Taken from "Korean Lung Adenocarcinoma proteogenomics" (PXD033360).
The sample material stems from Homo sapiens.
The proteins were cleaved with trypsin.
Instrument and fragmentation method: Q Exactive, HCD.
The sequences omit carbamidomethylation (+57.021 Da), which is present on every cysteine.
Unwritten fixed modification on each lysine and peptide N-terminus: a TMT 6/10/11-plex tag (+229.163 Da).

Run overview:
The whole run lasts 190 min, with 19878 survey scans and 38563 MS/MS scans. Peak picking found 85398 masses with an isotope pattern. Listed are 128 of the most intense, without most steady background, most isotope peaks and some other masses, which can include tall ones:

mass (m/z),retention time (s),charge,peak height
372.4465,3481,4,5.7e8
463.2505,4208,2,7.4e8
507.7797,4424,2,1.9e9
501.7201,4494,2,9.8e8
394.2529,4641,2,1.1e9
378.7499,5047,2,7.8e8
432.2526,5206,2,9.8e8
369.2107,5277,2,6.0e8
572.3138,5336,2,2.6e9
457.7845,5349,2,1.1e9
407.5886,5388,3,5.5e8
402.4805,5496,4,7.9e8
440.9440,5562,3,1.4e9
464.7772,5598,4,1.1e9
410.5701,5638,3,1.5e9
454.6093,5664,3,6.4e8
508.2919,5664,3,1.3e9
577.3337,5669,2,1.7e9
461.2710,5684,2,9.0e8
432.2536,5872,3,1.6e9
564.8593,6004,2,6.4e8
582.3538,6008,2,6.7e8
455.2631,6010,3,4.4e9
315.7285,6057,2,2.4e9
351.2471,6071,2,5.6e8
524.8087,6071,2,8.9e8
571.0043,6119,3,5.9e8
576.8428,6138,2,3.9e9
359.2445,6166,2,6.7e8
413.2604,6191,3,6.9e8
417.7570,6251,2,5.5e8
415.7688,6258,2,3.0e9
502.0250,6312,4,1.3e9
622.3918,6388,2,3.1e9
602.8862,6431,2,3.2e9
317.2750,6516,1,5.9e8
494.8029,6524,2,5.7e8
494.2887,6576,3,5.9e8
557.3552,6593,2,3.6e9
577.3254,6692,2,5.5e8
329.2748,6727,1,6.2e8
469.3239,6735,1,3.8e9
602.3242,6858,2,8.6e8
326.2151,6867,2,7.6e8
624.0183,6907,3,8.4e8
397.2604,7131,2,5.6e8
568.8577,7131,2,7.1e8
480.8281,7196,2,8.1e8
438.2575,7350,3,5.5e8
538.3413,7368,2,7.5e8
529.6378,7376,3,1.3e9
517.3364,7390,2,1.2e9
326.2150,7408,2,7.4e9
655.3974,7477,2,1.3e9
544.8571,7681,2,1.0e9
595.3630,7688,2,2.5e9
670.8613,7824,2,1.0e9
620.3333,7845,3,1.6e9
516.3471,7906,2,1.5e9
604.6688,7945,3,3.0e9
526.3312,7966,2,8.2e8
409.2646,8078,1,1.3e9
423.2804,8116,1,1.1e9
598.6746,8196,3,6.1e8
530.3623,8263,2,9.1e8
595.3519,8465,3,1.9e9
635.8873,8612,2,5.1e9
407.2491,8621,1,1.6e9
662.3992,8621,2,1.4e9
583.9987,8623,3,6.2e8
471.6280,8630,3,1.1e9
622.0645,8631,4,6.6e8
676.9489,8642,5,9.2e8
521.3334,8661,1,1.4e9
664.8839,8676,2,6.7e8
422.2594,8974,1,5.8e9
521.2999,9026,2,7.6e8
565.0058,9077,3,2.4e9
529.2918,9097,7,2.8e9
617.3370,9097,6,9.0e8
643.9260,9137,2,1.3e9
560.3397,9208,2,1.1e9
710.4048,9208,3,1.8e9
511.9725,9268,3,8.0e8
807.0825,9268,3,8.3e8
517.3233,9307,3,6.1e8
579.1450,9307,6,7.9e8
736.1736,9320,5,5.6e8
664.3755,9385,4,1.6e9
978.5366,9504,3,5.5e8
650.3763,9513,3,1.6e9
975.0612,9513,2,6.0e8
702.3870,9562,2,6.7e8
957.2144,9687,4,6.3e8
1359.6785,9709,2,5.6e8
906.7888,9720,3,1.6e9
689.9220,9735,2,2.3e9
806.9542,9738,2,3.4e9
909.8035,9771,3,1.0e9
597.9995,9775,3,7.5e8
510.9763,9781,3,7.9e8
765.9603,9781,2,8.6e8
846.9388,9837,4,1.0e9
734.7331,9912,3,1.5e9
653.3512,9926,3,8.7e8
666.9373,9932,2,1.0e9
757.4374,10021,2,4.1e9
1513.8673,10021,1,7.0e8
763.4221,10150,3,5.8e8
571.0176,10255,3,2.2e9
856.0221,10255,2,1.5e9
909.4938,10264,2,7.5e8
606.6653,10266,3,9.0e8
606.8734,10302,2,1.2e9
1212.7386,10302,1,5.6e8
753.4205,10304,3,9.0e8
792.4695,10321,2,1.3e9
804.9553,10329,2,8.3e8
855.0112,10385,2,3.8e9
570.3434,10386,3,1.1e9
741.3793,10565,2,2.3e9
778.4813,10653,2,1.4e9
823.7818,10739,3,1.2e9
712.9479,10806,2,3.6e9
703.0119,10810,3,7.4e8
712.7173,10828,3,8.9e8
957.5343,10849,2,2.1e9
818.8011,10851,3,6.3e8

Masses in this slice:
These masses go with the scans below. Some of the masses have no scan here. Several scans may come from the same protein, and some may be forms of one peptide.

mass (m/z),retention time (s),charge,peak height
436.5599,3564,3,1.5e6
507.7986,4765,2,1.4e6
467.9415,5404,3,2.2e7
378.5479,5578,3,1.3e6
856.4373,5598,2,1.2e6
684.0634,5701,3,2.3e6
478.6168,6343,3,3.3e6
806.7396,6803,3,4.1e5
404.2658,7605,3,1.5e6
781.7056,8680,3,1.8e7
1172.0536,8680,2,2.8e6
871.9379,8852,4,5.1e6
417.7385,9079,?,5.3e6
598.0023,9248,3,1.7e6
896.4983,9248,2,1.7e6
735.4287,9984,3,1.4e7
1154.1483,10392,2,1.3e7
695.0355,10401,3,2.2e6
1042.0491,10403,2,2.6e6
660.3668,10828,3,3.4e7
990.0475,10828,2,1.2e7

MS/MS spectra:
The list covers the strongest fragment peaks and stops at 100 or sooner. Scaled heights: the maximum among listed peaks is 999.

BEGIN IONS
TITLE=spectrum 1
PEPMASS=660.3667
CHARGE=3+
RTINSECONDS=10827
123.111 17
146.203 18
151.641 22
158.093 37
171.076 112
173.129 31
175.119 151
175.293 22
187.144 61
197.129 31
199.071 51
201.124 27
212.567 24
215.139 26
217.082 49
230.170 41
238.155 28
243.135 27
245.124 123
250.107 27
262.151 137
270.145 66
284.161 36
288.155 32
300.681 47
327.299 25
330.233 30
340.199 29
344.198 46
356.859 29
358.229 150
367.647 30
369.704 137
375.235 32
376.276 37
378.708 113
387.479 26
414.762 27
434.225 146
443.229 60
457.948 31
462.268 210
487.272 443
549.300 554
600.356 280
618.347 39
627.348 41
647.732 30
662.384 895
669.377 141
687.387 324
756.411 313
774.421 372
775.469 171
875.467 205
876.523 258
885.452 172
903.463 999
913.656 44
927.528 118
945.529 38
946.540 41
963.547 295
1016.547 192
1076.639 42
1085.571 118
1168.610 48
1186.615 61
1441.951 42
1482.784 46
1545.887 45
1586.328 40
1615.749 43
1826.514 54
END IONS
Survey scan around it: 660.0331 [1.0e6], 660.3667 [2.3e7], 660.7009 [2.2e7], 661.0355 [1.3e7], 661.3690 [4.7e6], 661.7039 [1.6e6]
ID: QELSSELSTLLSSLSR (0.99)
Assignments:
- y1, 175.119
- y2, 262.151
- y3, 375.235
- y4, 462.268
- y5, 549.300
- y6, 662.384
- y7, 775.469
- y8, 876.523
- y9, 963.547
- y10, 1076.639
- b1, 358.229
- b2, 487.272
- b3, 600.356
- b4, 687.387
- b5, 774.421
- b6, 903.463
- b7, 1016.547
- y1-NH3, 158.093
- y2-NH3, 245.124
- y9-H2O, 945.529
- b4-H2O, 669.377
- b5-H2O, 756.411
- b6-H2O, 885.452
- b8-H2O, 1085.571
- b9-H2O, 1186.615
- a1, 330.233
- a6, 875.467
- int LS-CO, 173.129
- int TL-CO, 187.144
- int TL-H2O, 197.129
- int SE-H2O, 199.071
- int LS, 201.124
- int TL, 215.139
- int SE, 217.082
- int EL, 243.135
- int LSS-H2O, 270.145
- int LSS, 288.155
- whole tag, 230.170
- y9-H2O M+1, 946.540

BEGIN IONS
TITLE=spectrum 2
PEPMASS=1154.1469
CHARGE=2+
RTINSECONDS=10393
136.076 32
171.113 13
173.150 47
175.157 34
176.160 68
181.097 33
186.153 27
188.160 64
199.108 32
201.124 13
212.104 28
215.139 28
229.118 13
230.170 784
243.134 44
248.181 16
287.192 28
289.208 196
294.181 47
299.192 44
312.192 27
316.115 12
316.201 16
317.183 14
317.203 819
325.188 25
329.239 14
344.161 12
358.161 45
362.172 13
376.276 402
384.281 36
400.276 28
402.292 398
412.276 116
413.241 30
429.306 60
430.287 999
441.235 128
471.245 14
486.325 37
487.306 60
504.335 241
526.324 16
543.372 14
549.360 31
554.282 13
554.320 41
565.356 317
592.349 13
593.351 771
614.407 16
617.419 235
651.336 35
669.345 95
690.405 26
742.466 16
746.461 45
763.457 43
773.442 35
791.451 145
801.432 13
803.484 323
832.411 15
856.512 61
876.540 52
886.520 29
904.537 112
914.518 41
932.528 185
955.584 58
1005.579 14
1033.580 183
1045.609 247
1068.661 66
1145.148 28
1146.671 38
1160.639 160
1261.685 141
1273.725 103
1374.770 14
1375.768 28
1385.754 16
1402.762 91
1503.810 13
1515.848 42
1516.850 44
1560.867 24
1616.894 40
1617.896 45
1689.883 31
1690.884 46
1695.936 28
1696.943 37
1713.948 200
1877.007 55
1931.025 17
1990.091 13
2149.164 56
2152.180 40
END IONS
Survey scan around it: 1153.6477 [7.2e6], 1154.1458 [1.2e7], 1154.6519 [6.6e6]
ID: SIYPTLEIDIEGELQK at M+1 (0.99)
Assignments:
- y1, 376.276
- y2, 504.335
- y3, 617.419
- y4, 746.461
- y5, 803.484
- y6, 932.528
- y7, 1045.609
- y8, 1160.639
- y9, 1273.725
- y10, 1402.762
- y11, 1515.848
- y12, 1616.894
- y13, 1713.948
- y14, 1877.007
- y15, 1990.091
- b1, 317.203
- b2, 430.287
- b3, 593.351
- b4, 690.405
- b5, 791.451
- b6, 904.537
- b7, 1033.580
- b8, 1146.671
- b9, 1261.685
- b10, 1374.770
- b11, 1503.810
- b13, 1689.883
- b15, 1931.025
- y2-H2O, 486.325
- y2-NH3, 487.306
- y6-H2O, 914.518
- y13-H2O, 1695.936
- b2-H2O, 412.276
- b5-H2O, 773.442
- b6-H2O, 886.520
- a1, 289.208
- a2, 402.292
- a3, 565.356
- a5, 763.457
- a6, 876.540
- a7, 1005.579
- int PT-CO, 171.113
- int PT-H2O, 181.097
- int PT, 199.108
- int ID-CO, 201.124
- int TL, 215.139
- int ID, 229.118
- int LE, 243.134
- int PTL-H2O, 294.181
- int PTL, 312.192
- int EGE, 316.115
- int YPT-H2O, 344.161
- int EID, 358.161
- int YPT, 362.172
- int PTLE, 441.235
- int LEID, 471.245
- int PTLEI, 554.320
- int PTLEID, 669.345
- Y immonium, 136.076
- whole tag, 230.170
- b10 M+1, 1375.768
- y11 M+1, 1516.850
- y12 M+1, 1617.896
- b13 M+1, 1690.884
- y13-H2O M+1, 1696.943

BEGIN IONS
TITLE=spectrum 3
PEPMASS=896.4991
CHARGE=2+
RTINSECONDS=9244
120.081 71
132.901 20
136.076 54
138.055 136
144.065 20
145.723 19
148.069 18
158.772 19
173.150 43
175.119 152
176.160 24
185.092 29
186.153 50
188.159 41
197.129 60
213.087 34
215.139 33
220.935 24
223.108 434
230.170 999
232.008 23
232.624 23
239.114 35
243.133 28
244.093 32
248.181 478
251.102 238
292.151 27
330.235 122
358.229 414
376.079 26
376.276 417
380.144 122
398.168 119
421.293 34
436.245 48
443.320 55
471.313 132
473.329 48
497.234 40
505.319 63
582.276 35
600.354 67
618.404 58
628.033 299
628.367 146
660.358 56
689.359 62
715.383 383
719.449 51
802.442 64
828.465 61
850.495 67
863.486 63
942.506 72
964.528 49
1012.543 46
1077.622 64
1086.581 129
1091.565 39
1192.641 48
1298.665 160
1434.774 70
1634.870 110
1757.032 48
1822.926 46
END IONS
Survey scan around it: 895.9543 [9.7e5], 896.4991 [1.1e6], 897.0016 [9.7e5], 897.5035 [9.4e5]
ID: QIEDLNMTLEK (0.99)
Assignments:
- y1, 376.276
- y2, 505.319
- y3, 618.404
- y4, 719.449
- y5, 850.495
- y6, 964.528
- y7, 1077.622
- y8, 1192.641
- y10, 1434.774
- b1, 358.229
- b2, 471.313
- b3, 600.354
- b4, 715.383
- b5, 828.465
- b6, 942.506
- a1, 330.235
- a2, 443.320
- whole tag, 230.170

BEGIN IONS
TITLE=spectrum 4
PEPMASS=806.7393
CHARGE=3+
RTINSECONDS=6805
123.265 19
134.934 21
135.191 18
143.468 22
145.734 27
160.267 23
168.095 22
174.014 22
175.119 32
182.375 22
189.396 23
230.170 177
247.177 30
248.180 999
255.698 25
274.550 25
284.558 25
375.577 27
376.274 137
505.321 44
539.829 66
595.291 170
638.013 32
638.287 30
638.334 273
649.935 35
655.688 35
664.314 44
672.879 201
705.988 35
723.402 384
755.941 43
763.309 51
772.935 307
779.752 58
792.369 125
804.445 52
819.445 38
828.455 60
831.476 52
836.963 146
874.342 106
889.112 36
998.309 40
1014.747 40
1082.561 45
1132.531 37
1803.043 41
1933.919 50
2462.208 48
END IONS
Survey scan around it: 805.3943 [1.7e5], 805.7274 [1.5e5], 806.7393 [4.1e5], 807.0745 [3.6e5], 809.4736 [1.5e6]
ID: none found

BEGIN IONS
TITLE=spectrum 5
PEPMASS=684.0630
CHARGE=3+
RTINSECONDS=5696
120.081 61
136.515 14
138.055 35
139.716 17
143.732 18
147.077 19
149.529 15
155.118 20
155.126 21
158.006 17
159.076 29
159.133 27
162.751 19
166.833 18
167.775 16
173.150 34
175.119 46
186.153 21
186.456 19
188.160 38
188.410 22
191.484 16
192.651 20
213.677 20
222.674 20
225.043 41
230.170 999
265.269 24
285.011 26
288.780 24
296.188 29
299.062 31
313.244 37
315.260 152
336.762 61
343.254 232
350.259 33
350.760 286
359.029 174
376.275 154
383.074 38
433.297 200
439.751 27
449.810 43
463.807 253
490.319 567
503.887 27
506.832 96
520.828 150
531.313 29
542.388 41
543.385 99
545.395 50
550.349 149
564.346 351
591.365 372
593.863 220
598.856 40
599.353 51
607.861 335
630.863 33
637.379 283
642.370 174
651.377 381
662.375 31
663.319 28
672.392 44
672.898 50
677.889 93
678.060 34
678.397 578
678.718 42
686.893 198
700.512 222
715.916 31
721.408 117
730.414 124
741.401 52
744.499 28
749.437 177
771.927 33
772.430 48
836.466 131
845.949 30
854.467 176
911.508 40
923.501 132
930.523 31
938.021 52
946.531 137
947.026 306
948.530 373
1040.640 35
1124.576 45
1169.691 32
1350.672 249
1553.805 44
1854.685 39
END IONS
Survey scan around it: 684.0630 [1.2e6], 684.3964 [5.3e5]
ID: IKPENSSSASTGGK (0.99)
Assignments:
- y1, 376.275
- y2, 433.297
- y3, 490.319
- y4, 591.365
- y4²⁺, 296.188
- y5, 678.397
- y6, 749.437
- y7, 836.466
- y8, 923.501
- y10, 1124.576
- y12, 1350.672
- y13²⁺, 854.467
- b1, 343.254
- b2, 700.512
- b2²⁺, 350.760
- b4²⁺, 463.807
- b5, 1040.640
- b5²⁺, 520.828
- b6²⁺, 564.346
- b7²⁺, 607.861
- b8²⁺, 651.377
- b9²⁺, 686.893
- b10²⁺, 730.414
- y13-NH3²⁺, 845.949
- b7-H2O²⁺, 598.856
- b7-NH3²⁺, 599.353
- b8-H2O²⁺, 642.370
- b9-H2O²⁺, 677.889
- b10-H2O²⁺, 721.408
- b11-H2O²⁺, 771.927
- b11-NH3²⁺, 772.430
- a1, 315.260
- precursor-H2O³⁺, 678.060
- int SA, 159.076
- whole tag, 230.170

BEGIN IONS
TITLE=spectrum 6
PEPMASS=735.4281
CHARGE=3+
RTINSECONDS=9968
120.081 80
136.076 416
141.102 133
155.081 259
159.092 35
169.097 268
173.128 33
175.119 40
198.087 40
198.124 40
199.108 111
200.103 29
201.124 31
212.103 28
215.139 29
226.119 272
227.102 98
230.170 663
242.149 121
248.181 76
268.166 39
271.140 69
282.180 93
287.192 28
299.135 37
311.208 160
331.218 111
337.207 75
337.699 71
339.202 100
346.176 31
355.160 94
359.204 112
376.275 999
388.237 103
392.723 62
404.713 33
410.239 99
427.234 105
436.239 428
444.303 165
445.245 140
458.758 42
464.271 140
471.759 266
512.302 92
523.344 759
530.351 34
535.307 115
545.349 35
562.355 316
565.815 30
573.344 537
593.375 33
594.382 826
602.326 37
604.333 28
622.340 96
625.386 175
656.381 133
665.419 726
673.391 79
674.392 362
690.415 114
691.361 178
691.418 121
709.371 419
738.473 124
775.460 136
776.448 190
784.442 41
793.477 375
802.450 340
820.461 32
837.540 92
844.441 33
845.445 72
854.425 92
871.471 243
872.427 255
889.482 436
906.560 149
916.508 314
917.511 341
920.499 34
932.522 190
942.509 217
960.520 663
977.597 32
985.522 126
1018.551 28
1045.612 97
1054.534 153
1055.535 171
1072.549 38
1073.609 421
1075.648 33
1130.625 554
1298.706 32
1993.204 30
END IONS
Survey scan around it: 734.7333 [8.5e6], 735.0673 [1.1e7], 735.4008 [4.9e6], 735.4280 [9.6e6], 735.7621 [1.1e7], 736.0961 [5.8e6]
ID: TLETQSALGPALQAAFK (0.99)
Assignments:
- y1, 376.275
- y2, 523.344
- y3, 594.382
- y4, 665.419
- y5, 793.477
- y6, 906.560
- y7, 977.597
- b1, 331.218
- b2, 444.303
- b3, 573.344
- b4, 674.392
- b5, 802.450
- b6, 889.482
- b7, 960.520
- b8, 1073.609
- b9, 1130.625
- b11, 1298.706
- y5-NH3, 776.448
- b4-H2O, 656.381
- b5-H2O, 784.442
- b6-H2O, 871.471
- b7-H2O, 942.509
- a3, 545.349
- a7, 932.522
- a8, 1045.612
- int PA-CO, 141.102
- int GP, 155.081
- int PA, 169.097
- int QA, 200.103
- int GPA, 226.119
- int LQ, 242.149
- int LGP, 268.166
- int QAA, 271.140
- int PAL, 282.180
- int ALGP, 339.202
- int PALQ, 410.239
- F immonium, 120.081
- whole tag, 230.170
Likely also present: YAASSYLSLTPEQWK [z=3] - b2 464.271, b3 535.307, y2 562.355, b4 622.340, y3 690.415, b5 709.371, y5 916.508, b7 985.522, b8 1072.549

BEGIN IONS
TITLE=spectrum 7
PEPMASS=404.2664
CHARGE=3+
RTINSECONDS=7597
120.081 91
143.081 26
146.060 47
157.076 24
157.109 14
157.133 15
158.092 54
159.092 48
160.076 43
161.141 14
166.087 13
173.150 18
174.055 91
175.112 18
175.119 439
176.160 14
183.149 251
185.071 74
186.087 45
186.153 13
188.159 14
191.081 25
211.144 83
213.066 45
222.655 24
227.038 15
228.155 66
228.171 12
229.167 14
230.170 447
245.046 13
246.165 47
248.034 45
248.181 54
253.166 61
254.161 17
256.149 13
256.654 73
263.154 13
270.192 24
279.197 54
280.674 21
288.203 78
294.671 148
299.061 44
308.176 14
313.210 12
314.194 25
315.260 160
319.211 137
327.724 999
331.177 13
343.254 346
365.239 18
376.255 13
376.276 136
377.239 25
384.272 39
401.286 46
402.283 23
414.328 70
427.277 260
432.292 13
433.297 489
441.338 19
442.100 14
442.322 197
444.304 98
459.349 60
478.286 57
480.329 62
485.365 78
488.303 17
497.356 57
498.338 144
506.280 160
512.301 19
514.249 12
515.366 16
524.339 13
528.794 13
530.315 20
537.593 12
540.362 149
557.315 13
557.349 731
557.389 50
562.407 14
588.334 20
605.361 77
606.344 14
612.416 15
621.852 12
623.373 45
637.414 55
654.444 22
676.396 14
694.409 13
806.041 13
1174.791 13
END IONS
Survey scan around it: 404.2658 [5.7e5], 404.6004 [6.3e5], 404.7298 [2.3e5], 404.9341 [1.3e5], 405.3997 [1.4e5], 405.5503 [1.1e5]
ID: LVDPILRR (0.99)
Assignments:
- y1, 175.119
- y3, 444.304
- y3²⁺, 222.655
- y4, 557.389
- y4²⁺, 279.197
- y5, 654.444
- y5²⁺, 327.724
- b1, 343.254
- b2, 442.322
- b3, 557.349
- y1-H2O, 157.109
- y1-NH3, 158.092
- y2-H2O, 313.210
- y2-NH3, 314.194
- y3-NH3, 427.277
- y4-NH3, 540.362
- y5-NH3, 637.414
- y5-NH3²⁺, 319.211
- a1, 315.260
- a2, 414.328
- int PI-CO, 183.149
- int PI, 211.144
- int LR, 270.192
- int PILR, 480.329
- whole tag, 230.170

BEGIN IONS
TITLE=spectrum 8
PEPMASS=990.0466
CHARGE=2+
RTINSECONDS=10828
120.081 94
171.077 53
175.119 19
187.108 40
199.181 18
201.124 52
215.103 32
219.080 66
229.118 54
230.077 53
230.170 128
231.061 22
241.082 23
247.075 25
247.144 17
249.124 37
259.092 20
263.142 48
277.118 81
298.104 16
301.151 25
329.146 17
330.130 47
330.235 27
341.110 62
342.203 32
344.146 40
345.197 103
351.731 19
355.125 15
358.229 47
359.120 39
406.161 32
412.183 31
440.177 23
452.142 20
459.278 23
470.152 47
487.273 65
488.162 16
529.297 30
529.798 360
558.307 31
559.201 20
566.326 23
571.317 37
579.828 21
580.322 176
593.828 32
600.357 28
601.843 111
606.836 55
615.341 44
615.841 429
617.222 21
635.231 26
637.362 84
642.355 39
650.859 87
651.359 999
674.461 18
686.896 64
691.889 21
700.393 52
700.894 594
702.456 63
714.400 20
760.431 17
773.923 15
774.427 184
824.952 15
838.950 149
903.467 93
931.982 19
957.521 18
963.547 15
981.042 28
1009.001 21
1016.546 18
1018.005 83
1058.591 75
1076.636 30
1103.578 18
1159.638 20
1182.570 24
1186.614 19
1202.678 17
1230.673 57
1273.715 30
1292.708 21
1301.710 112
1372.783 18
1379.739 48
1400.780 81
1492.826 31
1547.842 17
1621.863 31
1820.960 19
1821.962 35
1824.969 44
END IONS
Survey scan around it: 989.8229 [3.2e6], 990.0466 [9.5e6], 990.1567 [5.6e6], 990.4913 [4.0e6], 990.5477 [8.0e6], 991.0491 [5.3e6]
Same neutral mass as scan 1, in a different charge state and at about the same time. The peaks in common include scan 1's b2, b3, b5, b6, b7, y1, y9 and y10.
ID: QELSSELSTLLSSLSR (0.90)
Assignments:
- y1, 175.119
- y9, 963.547
- y10, 1076.636
- y12, 1292.708
- y13, 1379.739
- y14, 1492.826
- y15, 1621.863
- b1, 358.229
- b2, 487.273
- b3, 600.357
- b5, 774.427
- b6, 903.467
- b7, 1016.546
- b8, 1103.578
- b9-H2O, 1186.614
- a1, 330.235
- a2, 459.278
- precursor-H2O²⁺, 981.042
- whole tag, 230.170

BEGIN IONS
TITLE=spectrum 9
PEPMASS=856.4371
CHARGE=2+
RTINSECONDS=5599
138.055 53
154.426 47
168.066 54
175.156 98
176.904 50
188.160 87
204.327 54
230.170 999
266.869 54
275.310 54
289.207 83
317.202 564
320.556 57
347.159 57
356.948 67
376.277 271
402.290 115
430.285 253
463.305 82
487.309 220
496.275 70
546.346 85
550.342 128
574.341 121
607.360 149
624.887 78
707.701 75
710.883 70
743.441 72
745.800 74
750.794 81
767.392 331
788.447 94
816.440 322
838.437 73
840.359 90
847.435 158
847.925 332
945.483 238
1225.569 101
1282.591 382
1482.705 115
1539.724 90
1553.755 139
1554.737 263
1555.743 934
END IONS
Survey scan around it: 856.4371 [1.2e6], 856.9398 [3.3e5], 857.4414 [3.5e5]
ID: SLGSNQECGSSK (0.99)
Assignments:
- y1, 376.277
- y2, 463.305
- y3, 550.342
- y4, 607.360
- y5, 767.392
- y9, 1225.569
- y10, 1282.591
- b1, 317.202
- b2, 430.285
- b3, 487.309
- b4, 574.341
- b6, 816.440
- b7, 945.483
- a1, 289.207
- a2, 402.290
- a4, 546.346
- a6, 788.447
- precursor-H2O²⁺, 847.435
- precursor-NH3²⁺, 847.925
- whole tag, 230.170

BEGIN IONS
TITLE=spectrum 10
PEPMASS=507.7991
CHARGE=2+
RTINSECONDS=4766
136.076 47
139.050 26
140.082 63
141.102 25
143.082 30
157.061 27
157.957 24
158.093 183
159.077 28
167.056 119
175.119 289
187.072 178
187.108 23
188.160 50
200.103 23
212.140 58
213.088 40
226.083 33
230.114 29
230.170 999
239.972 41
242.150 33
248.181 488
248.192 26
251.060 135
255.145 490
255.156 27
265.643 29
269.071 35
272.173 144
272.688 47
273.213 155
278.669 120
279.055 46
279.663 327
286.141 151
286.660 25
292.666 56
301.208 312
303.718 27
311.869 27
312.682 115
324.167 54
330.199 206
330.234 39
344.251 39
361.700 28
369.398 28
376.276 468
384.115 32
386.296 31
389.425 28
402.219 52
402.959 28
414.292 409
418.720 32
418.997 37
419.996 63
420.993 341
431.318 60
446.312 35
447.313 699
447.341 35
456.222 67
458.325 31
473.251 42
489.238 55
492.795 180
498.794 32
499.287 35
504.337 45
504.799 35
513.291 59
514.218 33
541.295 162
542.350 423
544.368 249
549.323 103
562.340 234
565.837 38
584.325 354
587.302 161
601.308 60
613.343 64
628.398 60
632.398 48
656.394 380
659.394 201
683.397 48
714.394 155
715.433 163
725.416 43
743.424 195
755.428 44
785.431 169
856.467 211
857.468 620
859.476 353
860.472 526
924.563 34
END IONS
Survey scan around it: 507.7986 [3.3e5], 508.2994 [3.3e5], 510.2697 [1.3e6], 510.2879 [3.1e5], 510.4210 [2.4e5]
ID: ALQNSPR (0.99)
Assignments:
- y1, 175.119
- y2, 272.173
- y4, 473.251
- y5, 601.308
- y6, 714.394
- b1, 301.208
- b2, 414.292
- b3, 542.350
- b4, 656.394
- b5, 743.424
- y1-NH3, 158.093
- y2-NH3, 255.145
- y4-NH3, 456.222
- b5-H2O, 725.416
- a1, 273.213
- a2, 386.296
- a4, 628.398
- a5, 715.433
- precursor-H2O²⁺, 498.794
- precursor-NH3²⁺, 499.287
- whole tag, 230.170

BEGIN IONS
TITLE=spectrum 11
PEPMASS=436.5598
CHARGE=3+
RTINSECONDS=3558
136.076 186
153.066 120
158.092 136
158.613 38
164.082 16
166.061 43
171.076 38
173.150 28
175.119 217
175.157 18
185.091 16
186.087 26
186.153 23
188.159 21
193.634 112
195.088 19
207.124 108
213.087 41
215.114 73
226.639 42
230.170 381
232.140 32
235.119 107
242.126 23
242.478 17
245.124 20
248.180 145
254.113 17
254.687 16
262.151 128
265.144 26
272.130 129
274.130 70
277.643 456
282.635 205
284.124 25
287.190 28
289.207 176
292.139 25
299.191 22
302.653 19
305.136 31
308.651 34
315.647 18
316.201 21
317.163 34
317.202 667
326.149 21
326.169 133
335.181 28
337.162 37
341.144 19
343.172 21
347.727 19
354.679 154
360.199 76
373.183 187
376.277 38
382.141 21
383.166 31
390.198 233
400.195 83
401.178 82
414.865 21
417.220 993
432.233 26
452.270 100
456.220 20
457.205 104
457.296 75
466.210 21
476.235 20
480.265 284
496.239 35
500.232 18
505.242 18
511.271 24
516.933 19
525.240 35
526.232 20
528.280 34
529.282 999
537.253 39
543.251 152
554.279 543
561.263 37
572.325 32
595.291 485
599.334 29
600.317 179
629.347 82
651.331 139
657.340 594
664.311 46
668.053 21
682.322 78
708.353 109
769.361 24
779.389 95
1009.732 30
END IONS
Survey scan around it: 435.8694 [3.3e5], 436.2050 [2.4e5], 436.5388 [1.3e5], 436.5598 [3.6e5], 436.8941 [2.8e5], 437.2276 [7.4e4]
ID: SPDAGPHGQGR (0.99)
Assignments:
- y1, 175.119
- y2, 232.140
- y3, 360.199
- y4, 417.220
- y5, 554.279
- y5²⁺, 277.643
- y6, 651.331
- y6²⁺, 326.169
- y7, 708.353
- y7²⁺, 354.679
- y8, 779.389
- y8²⁺, 390.198
- y10²⁺, 496.239
- b1, 317.202
- b3, 529.282
- b4, 600.317
- b5, 657.340
- y1-NH3, 158.092
- y2-NH3, 215.114
- y3-NH3, 343.172
- y4-NH3, 400.195
- y5-NH3, 537.253
- b3-H2O, 511.271
- a1, 289.207
- a4, 572.325
- a5, 629.347
- int PD-CO, 185.091
- int GQ, 186.087
- int HG, 195.088
- int PH-CO, 207.124
- int PD, 213.087
- int PH, 235.119
- int PDA, 284.124
- int GPH, 292.139
- int PDAG, 341.144
- whole tag, 230.170

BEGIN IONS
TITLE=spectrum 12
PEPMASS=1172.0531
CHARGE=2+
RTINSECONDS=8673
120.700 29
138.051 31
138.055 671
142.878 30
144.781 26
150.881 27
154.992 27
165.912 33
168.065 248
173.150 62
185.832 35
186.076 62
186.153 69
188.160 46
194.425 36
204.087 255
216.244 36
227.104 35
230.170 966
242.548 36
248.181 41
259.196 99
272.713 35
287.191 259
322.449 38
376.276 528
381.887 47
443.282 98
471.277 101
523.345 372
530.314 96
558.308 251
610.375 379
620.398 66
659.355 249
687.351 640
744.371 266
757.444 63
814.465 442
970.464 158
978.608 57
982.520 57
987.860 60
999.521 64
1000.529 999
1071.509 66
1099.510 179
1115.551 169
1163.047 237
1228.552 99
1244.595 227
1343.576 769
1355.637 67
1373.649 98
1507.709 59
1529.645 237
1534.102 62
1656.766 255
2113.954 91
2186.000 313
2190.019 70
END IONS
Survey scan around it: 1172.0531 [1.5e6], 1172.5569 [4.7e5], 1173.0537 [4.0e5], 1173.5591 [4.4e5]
ID: GPSSEGPEEEDGEGFSFK (0.99)
Assignments:
- y1, 376.276
- y2, 523.345
- y3, 610.375
- y4, 757.444
- y5, 814.465
- y7, 1000.529
- y8, 1115.551
- y9, 1244.595
- y10, 1373.649
- y13, 1656.766
- b1, 287.191
- b3, 471.277
- b4, 558.308
- b5, 687.351
- b6, 744.371
- b8, 970.464
- b9, 1099.510
- b10, 1228.552
- b11, 1343.576
- b13, 1529.645
- y7-H2O, 982.520
- y10-H2O, 1355.637
- a1, 259.196
- a3, 443.282
- a4, 530.314
- a5, 659.355
- a9, 1071.509
- precursor-H2O²⁺, 1163.047
- int PE, 227.104
- whole tag, 230.170

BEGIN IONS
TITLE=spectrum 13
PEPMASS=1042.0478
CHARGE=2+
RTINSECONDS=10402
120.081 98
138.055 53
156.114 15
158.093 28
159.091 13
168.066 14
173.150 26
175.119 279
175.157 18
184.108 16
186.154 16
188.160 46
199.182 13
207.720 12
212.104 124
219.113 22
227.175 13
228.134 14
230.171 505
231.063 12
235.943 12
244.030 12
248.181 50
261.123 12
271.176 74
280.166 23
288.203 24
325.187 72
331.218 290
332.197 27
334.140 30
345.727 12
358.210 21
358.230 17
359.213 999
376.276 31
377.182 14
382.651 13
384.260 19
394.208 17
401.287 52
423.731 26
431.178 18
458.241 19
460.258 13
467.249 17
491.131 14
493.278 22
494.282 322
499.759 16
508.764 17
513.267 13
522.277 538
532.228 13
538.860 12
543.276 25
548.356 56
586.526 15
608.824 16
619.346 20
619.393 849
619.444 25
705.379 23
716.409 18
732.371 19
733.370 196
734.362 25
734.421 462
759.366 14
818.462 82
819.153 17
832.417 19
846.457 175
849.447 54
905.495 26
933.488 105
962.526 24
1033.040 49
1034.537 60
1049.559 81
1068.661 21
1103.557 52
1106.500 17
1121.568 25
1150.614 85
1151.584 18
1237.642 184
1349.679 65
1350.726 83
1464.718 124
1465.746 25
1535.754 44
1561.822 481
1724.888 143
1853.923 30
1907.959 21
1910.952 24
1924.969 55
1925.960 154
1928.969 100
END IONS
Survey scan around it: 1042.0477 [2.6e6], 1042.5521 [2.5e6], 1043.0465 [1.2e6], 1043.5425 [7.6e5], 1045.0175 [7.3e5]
ID: EYPNLSTSLDDAFLLR (0.99)
Assignments:
- y1, 175.119
- y2, 288.203
- y3, 401.287
- y4, 548.356
- y5, 619.393
- y6, 734.421
- y7, 849.447
- y8, 962.526
- y9, 1049.559
- y10, 1150.614
- y11, 1237.642
- y12, 1350.726
- y14, 1561.822
- y15, 1724.888
- b1, 359.213
- b2, 522.277
- b4, 733.370
- b5, 846.457
- b6, 933.488
- b7, 1034.537
- b8, 1121.568
- b10, 1349.679
- b11, 1464.718
- b12, 1535.754
- y1-NH3, 158.093
- y2-NH3, 271.176
- y3-NH3, 384.260
- y6-H2O, 716.409
- y7-NH3, 832.417
- b8-H2O, 1103.557
- a1, 331.218
- a2, 494.282
- a4, 705.379
- a5, 818.462
- a6, 905.495
- precursor-H2O²⁺, 1033.040
- int PN-CO, 184.108
- int LL-CO, 199.182
- int PN, 212.104
- int AF, 219.113
- int LL, 227.175
- int NL, 228.134
- int DD, 231.063
- int YP, 261.123
- int PNL, 325.187
- int AFL, 332.197
- int DAF, 334.140
- int SLDD, 431.178
- int PNLST, 513.267
- F immonium, 120.081
- whole tag, 230.171

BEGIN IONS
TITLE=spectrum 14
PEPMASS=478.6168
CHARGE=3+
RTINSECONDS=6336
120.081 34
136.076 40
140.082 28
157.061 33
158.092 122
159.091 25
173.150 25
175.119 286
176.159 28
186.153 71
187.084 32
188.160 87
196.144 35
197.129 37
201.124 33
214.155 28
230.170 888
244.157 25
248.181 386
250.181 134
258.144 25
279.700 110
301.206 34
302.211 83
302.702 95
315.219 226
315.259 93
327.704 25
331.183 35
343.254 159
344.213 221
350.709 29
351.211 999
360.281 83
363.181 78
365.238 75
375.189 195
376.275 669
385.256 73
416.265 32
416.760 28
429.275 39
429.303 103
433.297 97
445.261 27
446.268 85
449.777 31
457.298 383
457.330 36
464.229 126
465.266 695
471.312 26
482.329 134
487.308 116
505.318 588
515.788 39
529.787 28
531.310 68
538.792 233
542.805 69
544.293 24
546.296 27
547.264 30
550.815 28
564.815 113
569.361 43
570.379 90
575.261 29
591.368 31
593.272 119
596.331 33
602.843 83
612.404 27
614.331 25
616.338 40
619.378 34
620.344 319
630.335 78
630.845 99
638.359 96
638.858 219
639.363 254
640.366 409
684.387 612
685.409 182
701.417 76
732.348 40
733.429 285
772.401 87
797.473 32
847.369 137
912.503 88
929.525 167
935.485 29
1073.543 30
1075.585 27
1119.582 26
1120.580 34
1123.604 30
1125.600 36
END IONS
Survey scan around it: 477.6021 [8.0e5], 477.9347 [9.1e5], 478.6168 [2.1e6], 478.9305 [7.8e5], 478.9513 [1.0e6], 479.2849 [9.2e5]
ID: LRSDLDEK (0.99)
Assignments:
- y1, 376.275
- y2, 505.318
- y3, 620.344
- y4, 733.429
- y6, 935.485
- y7²⁺, 546.296
- b1, 343.254
- b2²⁺, 250.181
- b4, 701.417
- b4²⁺, 351.211
- b6, 929.525
- b6²⁺, 465.266
- b7²⁺, 529.787
- y2-H2O, 487.308
- y2-H2O²⁺, 244.157
- b2-NH3, 482.329
- b3-NH3, 569.361
- b4-NH3, 684.387
- b5-NH3, 797.473
- b6-NH3, 912.503
- a1, 315.259
- whole tag, 230.170
Likely also present: NLIDRETGMR [z=3] - y1 175.119, y3 363.181, b2 457.298, y4 464.229, b3 570.379, y5 593.272, b4 685.409

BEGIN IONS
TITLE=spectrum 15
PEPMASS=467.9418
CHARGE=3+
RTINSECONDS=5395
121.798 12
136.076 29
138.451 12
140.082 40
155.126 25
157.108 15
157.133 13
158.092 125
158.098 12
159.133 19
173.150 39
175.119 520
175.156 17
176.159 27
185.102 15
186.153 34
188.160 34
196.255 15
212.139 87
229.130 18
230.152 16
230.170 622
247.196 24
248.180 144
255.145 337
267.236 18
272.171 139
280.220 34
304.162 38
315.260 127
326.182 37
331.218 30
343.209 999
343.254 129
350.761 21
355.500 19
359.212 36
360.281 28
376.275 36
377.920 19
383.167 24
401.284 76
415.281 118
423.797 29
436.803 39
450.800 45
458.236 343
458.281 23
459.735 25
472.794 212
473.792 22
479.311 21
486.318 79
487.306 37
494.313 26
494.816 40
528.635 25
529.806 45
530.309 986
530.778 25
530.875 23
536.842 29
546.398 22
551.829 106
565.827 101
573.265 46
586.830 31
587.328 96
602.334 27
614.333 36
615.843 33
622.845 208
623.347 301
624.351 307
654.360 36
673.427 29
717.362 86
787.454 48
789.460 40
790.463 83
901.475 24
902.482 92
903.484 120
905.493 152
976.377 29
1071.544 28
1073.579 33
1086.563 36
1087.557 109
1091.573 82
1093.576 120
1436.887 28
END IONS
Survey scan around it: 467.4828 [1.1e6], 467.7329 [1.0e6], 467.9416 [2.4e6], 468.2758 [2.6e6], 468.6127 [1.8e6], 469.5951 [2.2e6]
ID: IKEDDAPR (0.99)
Assignments:
- y1, 175.119
- y2, 272.171
- y3, 343.209
- y4, 458.236
- y5, 573.265
- b1, 343.254
- b2²⁺, 350.761
- b3²⁺, 415.281
- b4²⁺, 472.794
- b5²⁺, 530.309
- b6²⁺, 565.827
- y1-H2O, 157.108
- y1-NH3, 158.092
- y2-NH3, 255.145
- y3-NH3, 326.182
- a1, 315.260
- int KE, 487.306
- int KED, 602.334
- int KEDD, 717.362
- whole tag, 230.170

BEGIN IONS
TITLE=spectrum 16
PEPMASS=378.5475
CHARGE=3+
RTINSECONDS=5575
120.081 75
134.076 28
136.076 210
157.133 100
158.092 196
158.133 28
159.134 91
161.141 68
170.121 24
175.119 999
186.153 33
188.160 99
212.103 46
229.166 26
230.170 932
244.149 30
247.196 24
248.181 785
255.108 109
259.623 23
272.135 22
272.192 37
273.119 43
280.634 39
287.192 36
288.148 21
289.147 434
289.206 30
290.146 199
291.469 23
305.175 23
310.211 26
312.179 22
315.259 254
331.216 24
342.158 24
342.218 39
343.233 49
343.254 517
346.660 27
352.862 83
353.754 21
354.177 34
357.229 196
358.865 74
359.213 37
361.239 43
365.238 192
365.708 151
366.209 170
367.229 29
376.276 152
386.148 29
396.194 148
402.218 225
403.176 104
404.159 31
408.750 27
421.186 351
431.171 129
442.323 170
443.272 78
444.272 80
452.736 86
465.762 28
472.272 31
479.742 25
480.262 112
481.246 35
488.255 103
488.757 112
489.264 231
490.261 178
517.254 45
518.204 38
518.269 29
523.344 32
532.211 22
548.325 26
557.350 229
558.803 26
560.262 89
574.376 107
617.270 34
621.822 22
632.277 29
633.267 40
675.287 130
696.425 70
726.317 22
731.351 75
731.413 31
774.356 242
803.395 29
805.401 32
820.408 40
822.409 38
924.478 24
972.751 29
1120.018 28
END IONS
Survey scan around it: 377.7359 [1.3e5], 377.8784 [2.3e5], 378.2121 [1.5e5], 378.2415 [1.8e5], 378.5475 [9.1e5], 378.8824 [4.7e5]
ID: IVDRMDR (0.98)
Assignments:
- y1, 175.119
- y2, 290.146
- y3, 421.186
- y4²⁺, 289.147
- y5²⁺, 346.660
- y6²⁺, 396.194
- b1, 343.254
- b2, 442.323
- b3, 557.350
- b4²⁺, 357.229
- b6²⁺, 480.262
- y1-NH3, 158.092
- y2-H2O, 272.135
- y2-NH3, 273.119
- y3-H2O, 403.176
- y3-NH3, 404.159
- y4-NH3, 560.262
- y4-NH3²⁺, 280.634
- y5-NH3, 675.287
- y6-NH3, 774.356
- b4-NH3, 696.425
- a1, 315.259
- int RM, 288.148
- int DRMD, 518.204
- whole tag, 230.170

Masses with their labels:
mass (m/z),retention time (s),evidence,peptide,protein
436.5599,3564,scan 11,SPDAGPHGQGR,RCN3
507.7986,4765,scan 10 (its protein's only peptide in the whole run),ALQNSPR,TUT4 (or a close relative) (rests on one peptide)
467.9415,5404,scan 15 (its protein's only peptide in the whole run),IKEDDAPR,YY1 (rests on one peptide)
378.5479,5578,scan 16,IVDRMDR,RCN3
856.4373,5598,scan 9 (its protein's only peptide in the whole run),SLGSNQECGSSK,MICAL2 (rests on one peptide)
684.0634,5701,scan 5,IKPENSSSASTGGK,SPECC1L
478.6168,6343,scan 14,LRSDLDEK,SPECC1L
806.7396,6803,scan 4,no label,-
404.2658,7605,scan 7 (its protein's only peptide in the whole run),LVDPILRR,SLC15A4 (rests on one peptide)
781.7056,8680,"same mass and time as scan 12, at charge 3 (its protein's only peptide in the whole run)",GPSSEGPEEEDGEGFSFK,MXRA7 (rests on one peptide)
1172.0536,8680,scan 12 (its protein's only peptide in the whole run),GPSSEGPEEEDGEGFSFK,MXRA7 (rests on one peptide)
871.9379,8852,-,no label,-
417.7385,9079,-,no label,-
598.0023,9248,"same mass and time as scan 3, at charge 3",QIEDLNMTLEK,SPECC1L
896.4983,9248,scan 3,QIEDLNMTLEK,SPECC1L
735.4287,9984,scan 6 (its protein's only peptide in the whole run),TLETQSALGPALQAAFK,SEC24A (rests on one peptide)
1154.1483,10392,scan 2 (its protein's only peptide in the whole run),SIYPTLEIDIEGELQK at M+1,ADSS2 (rests on one peptide)
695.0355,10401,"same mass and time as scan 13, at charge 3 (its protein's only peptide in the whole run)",EYPNLSTSLDDAFLLR,TTPAL (rests on one peptide)
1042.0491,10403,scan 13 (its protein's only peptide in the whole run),EYPNLSTSLDDAFLLR,TTPAL (rests on one peptide)
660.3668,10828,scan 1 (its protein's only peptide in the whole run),QELSSELSTLLSSLSR,NUP188 (rests on one peptide)
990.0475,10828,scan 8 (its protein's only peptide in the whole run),QELSSELSTLLSSLSR,NUP188 (rests on one peptide)

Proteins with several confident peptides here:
- Scans 3, 5 and 14: 3 peptides of Cytospin-A (SPECC1L, Q69YQ0). These scans cover residues 26-39 and 661-679 of its 1117 residues.
- Scans 11 and 16: 2 peptides of Reticulocalbin-3 (RCN3, Q96D15). These scans cover residues 23-33 and 83-89 of its 328 residues.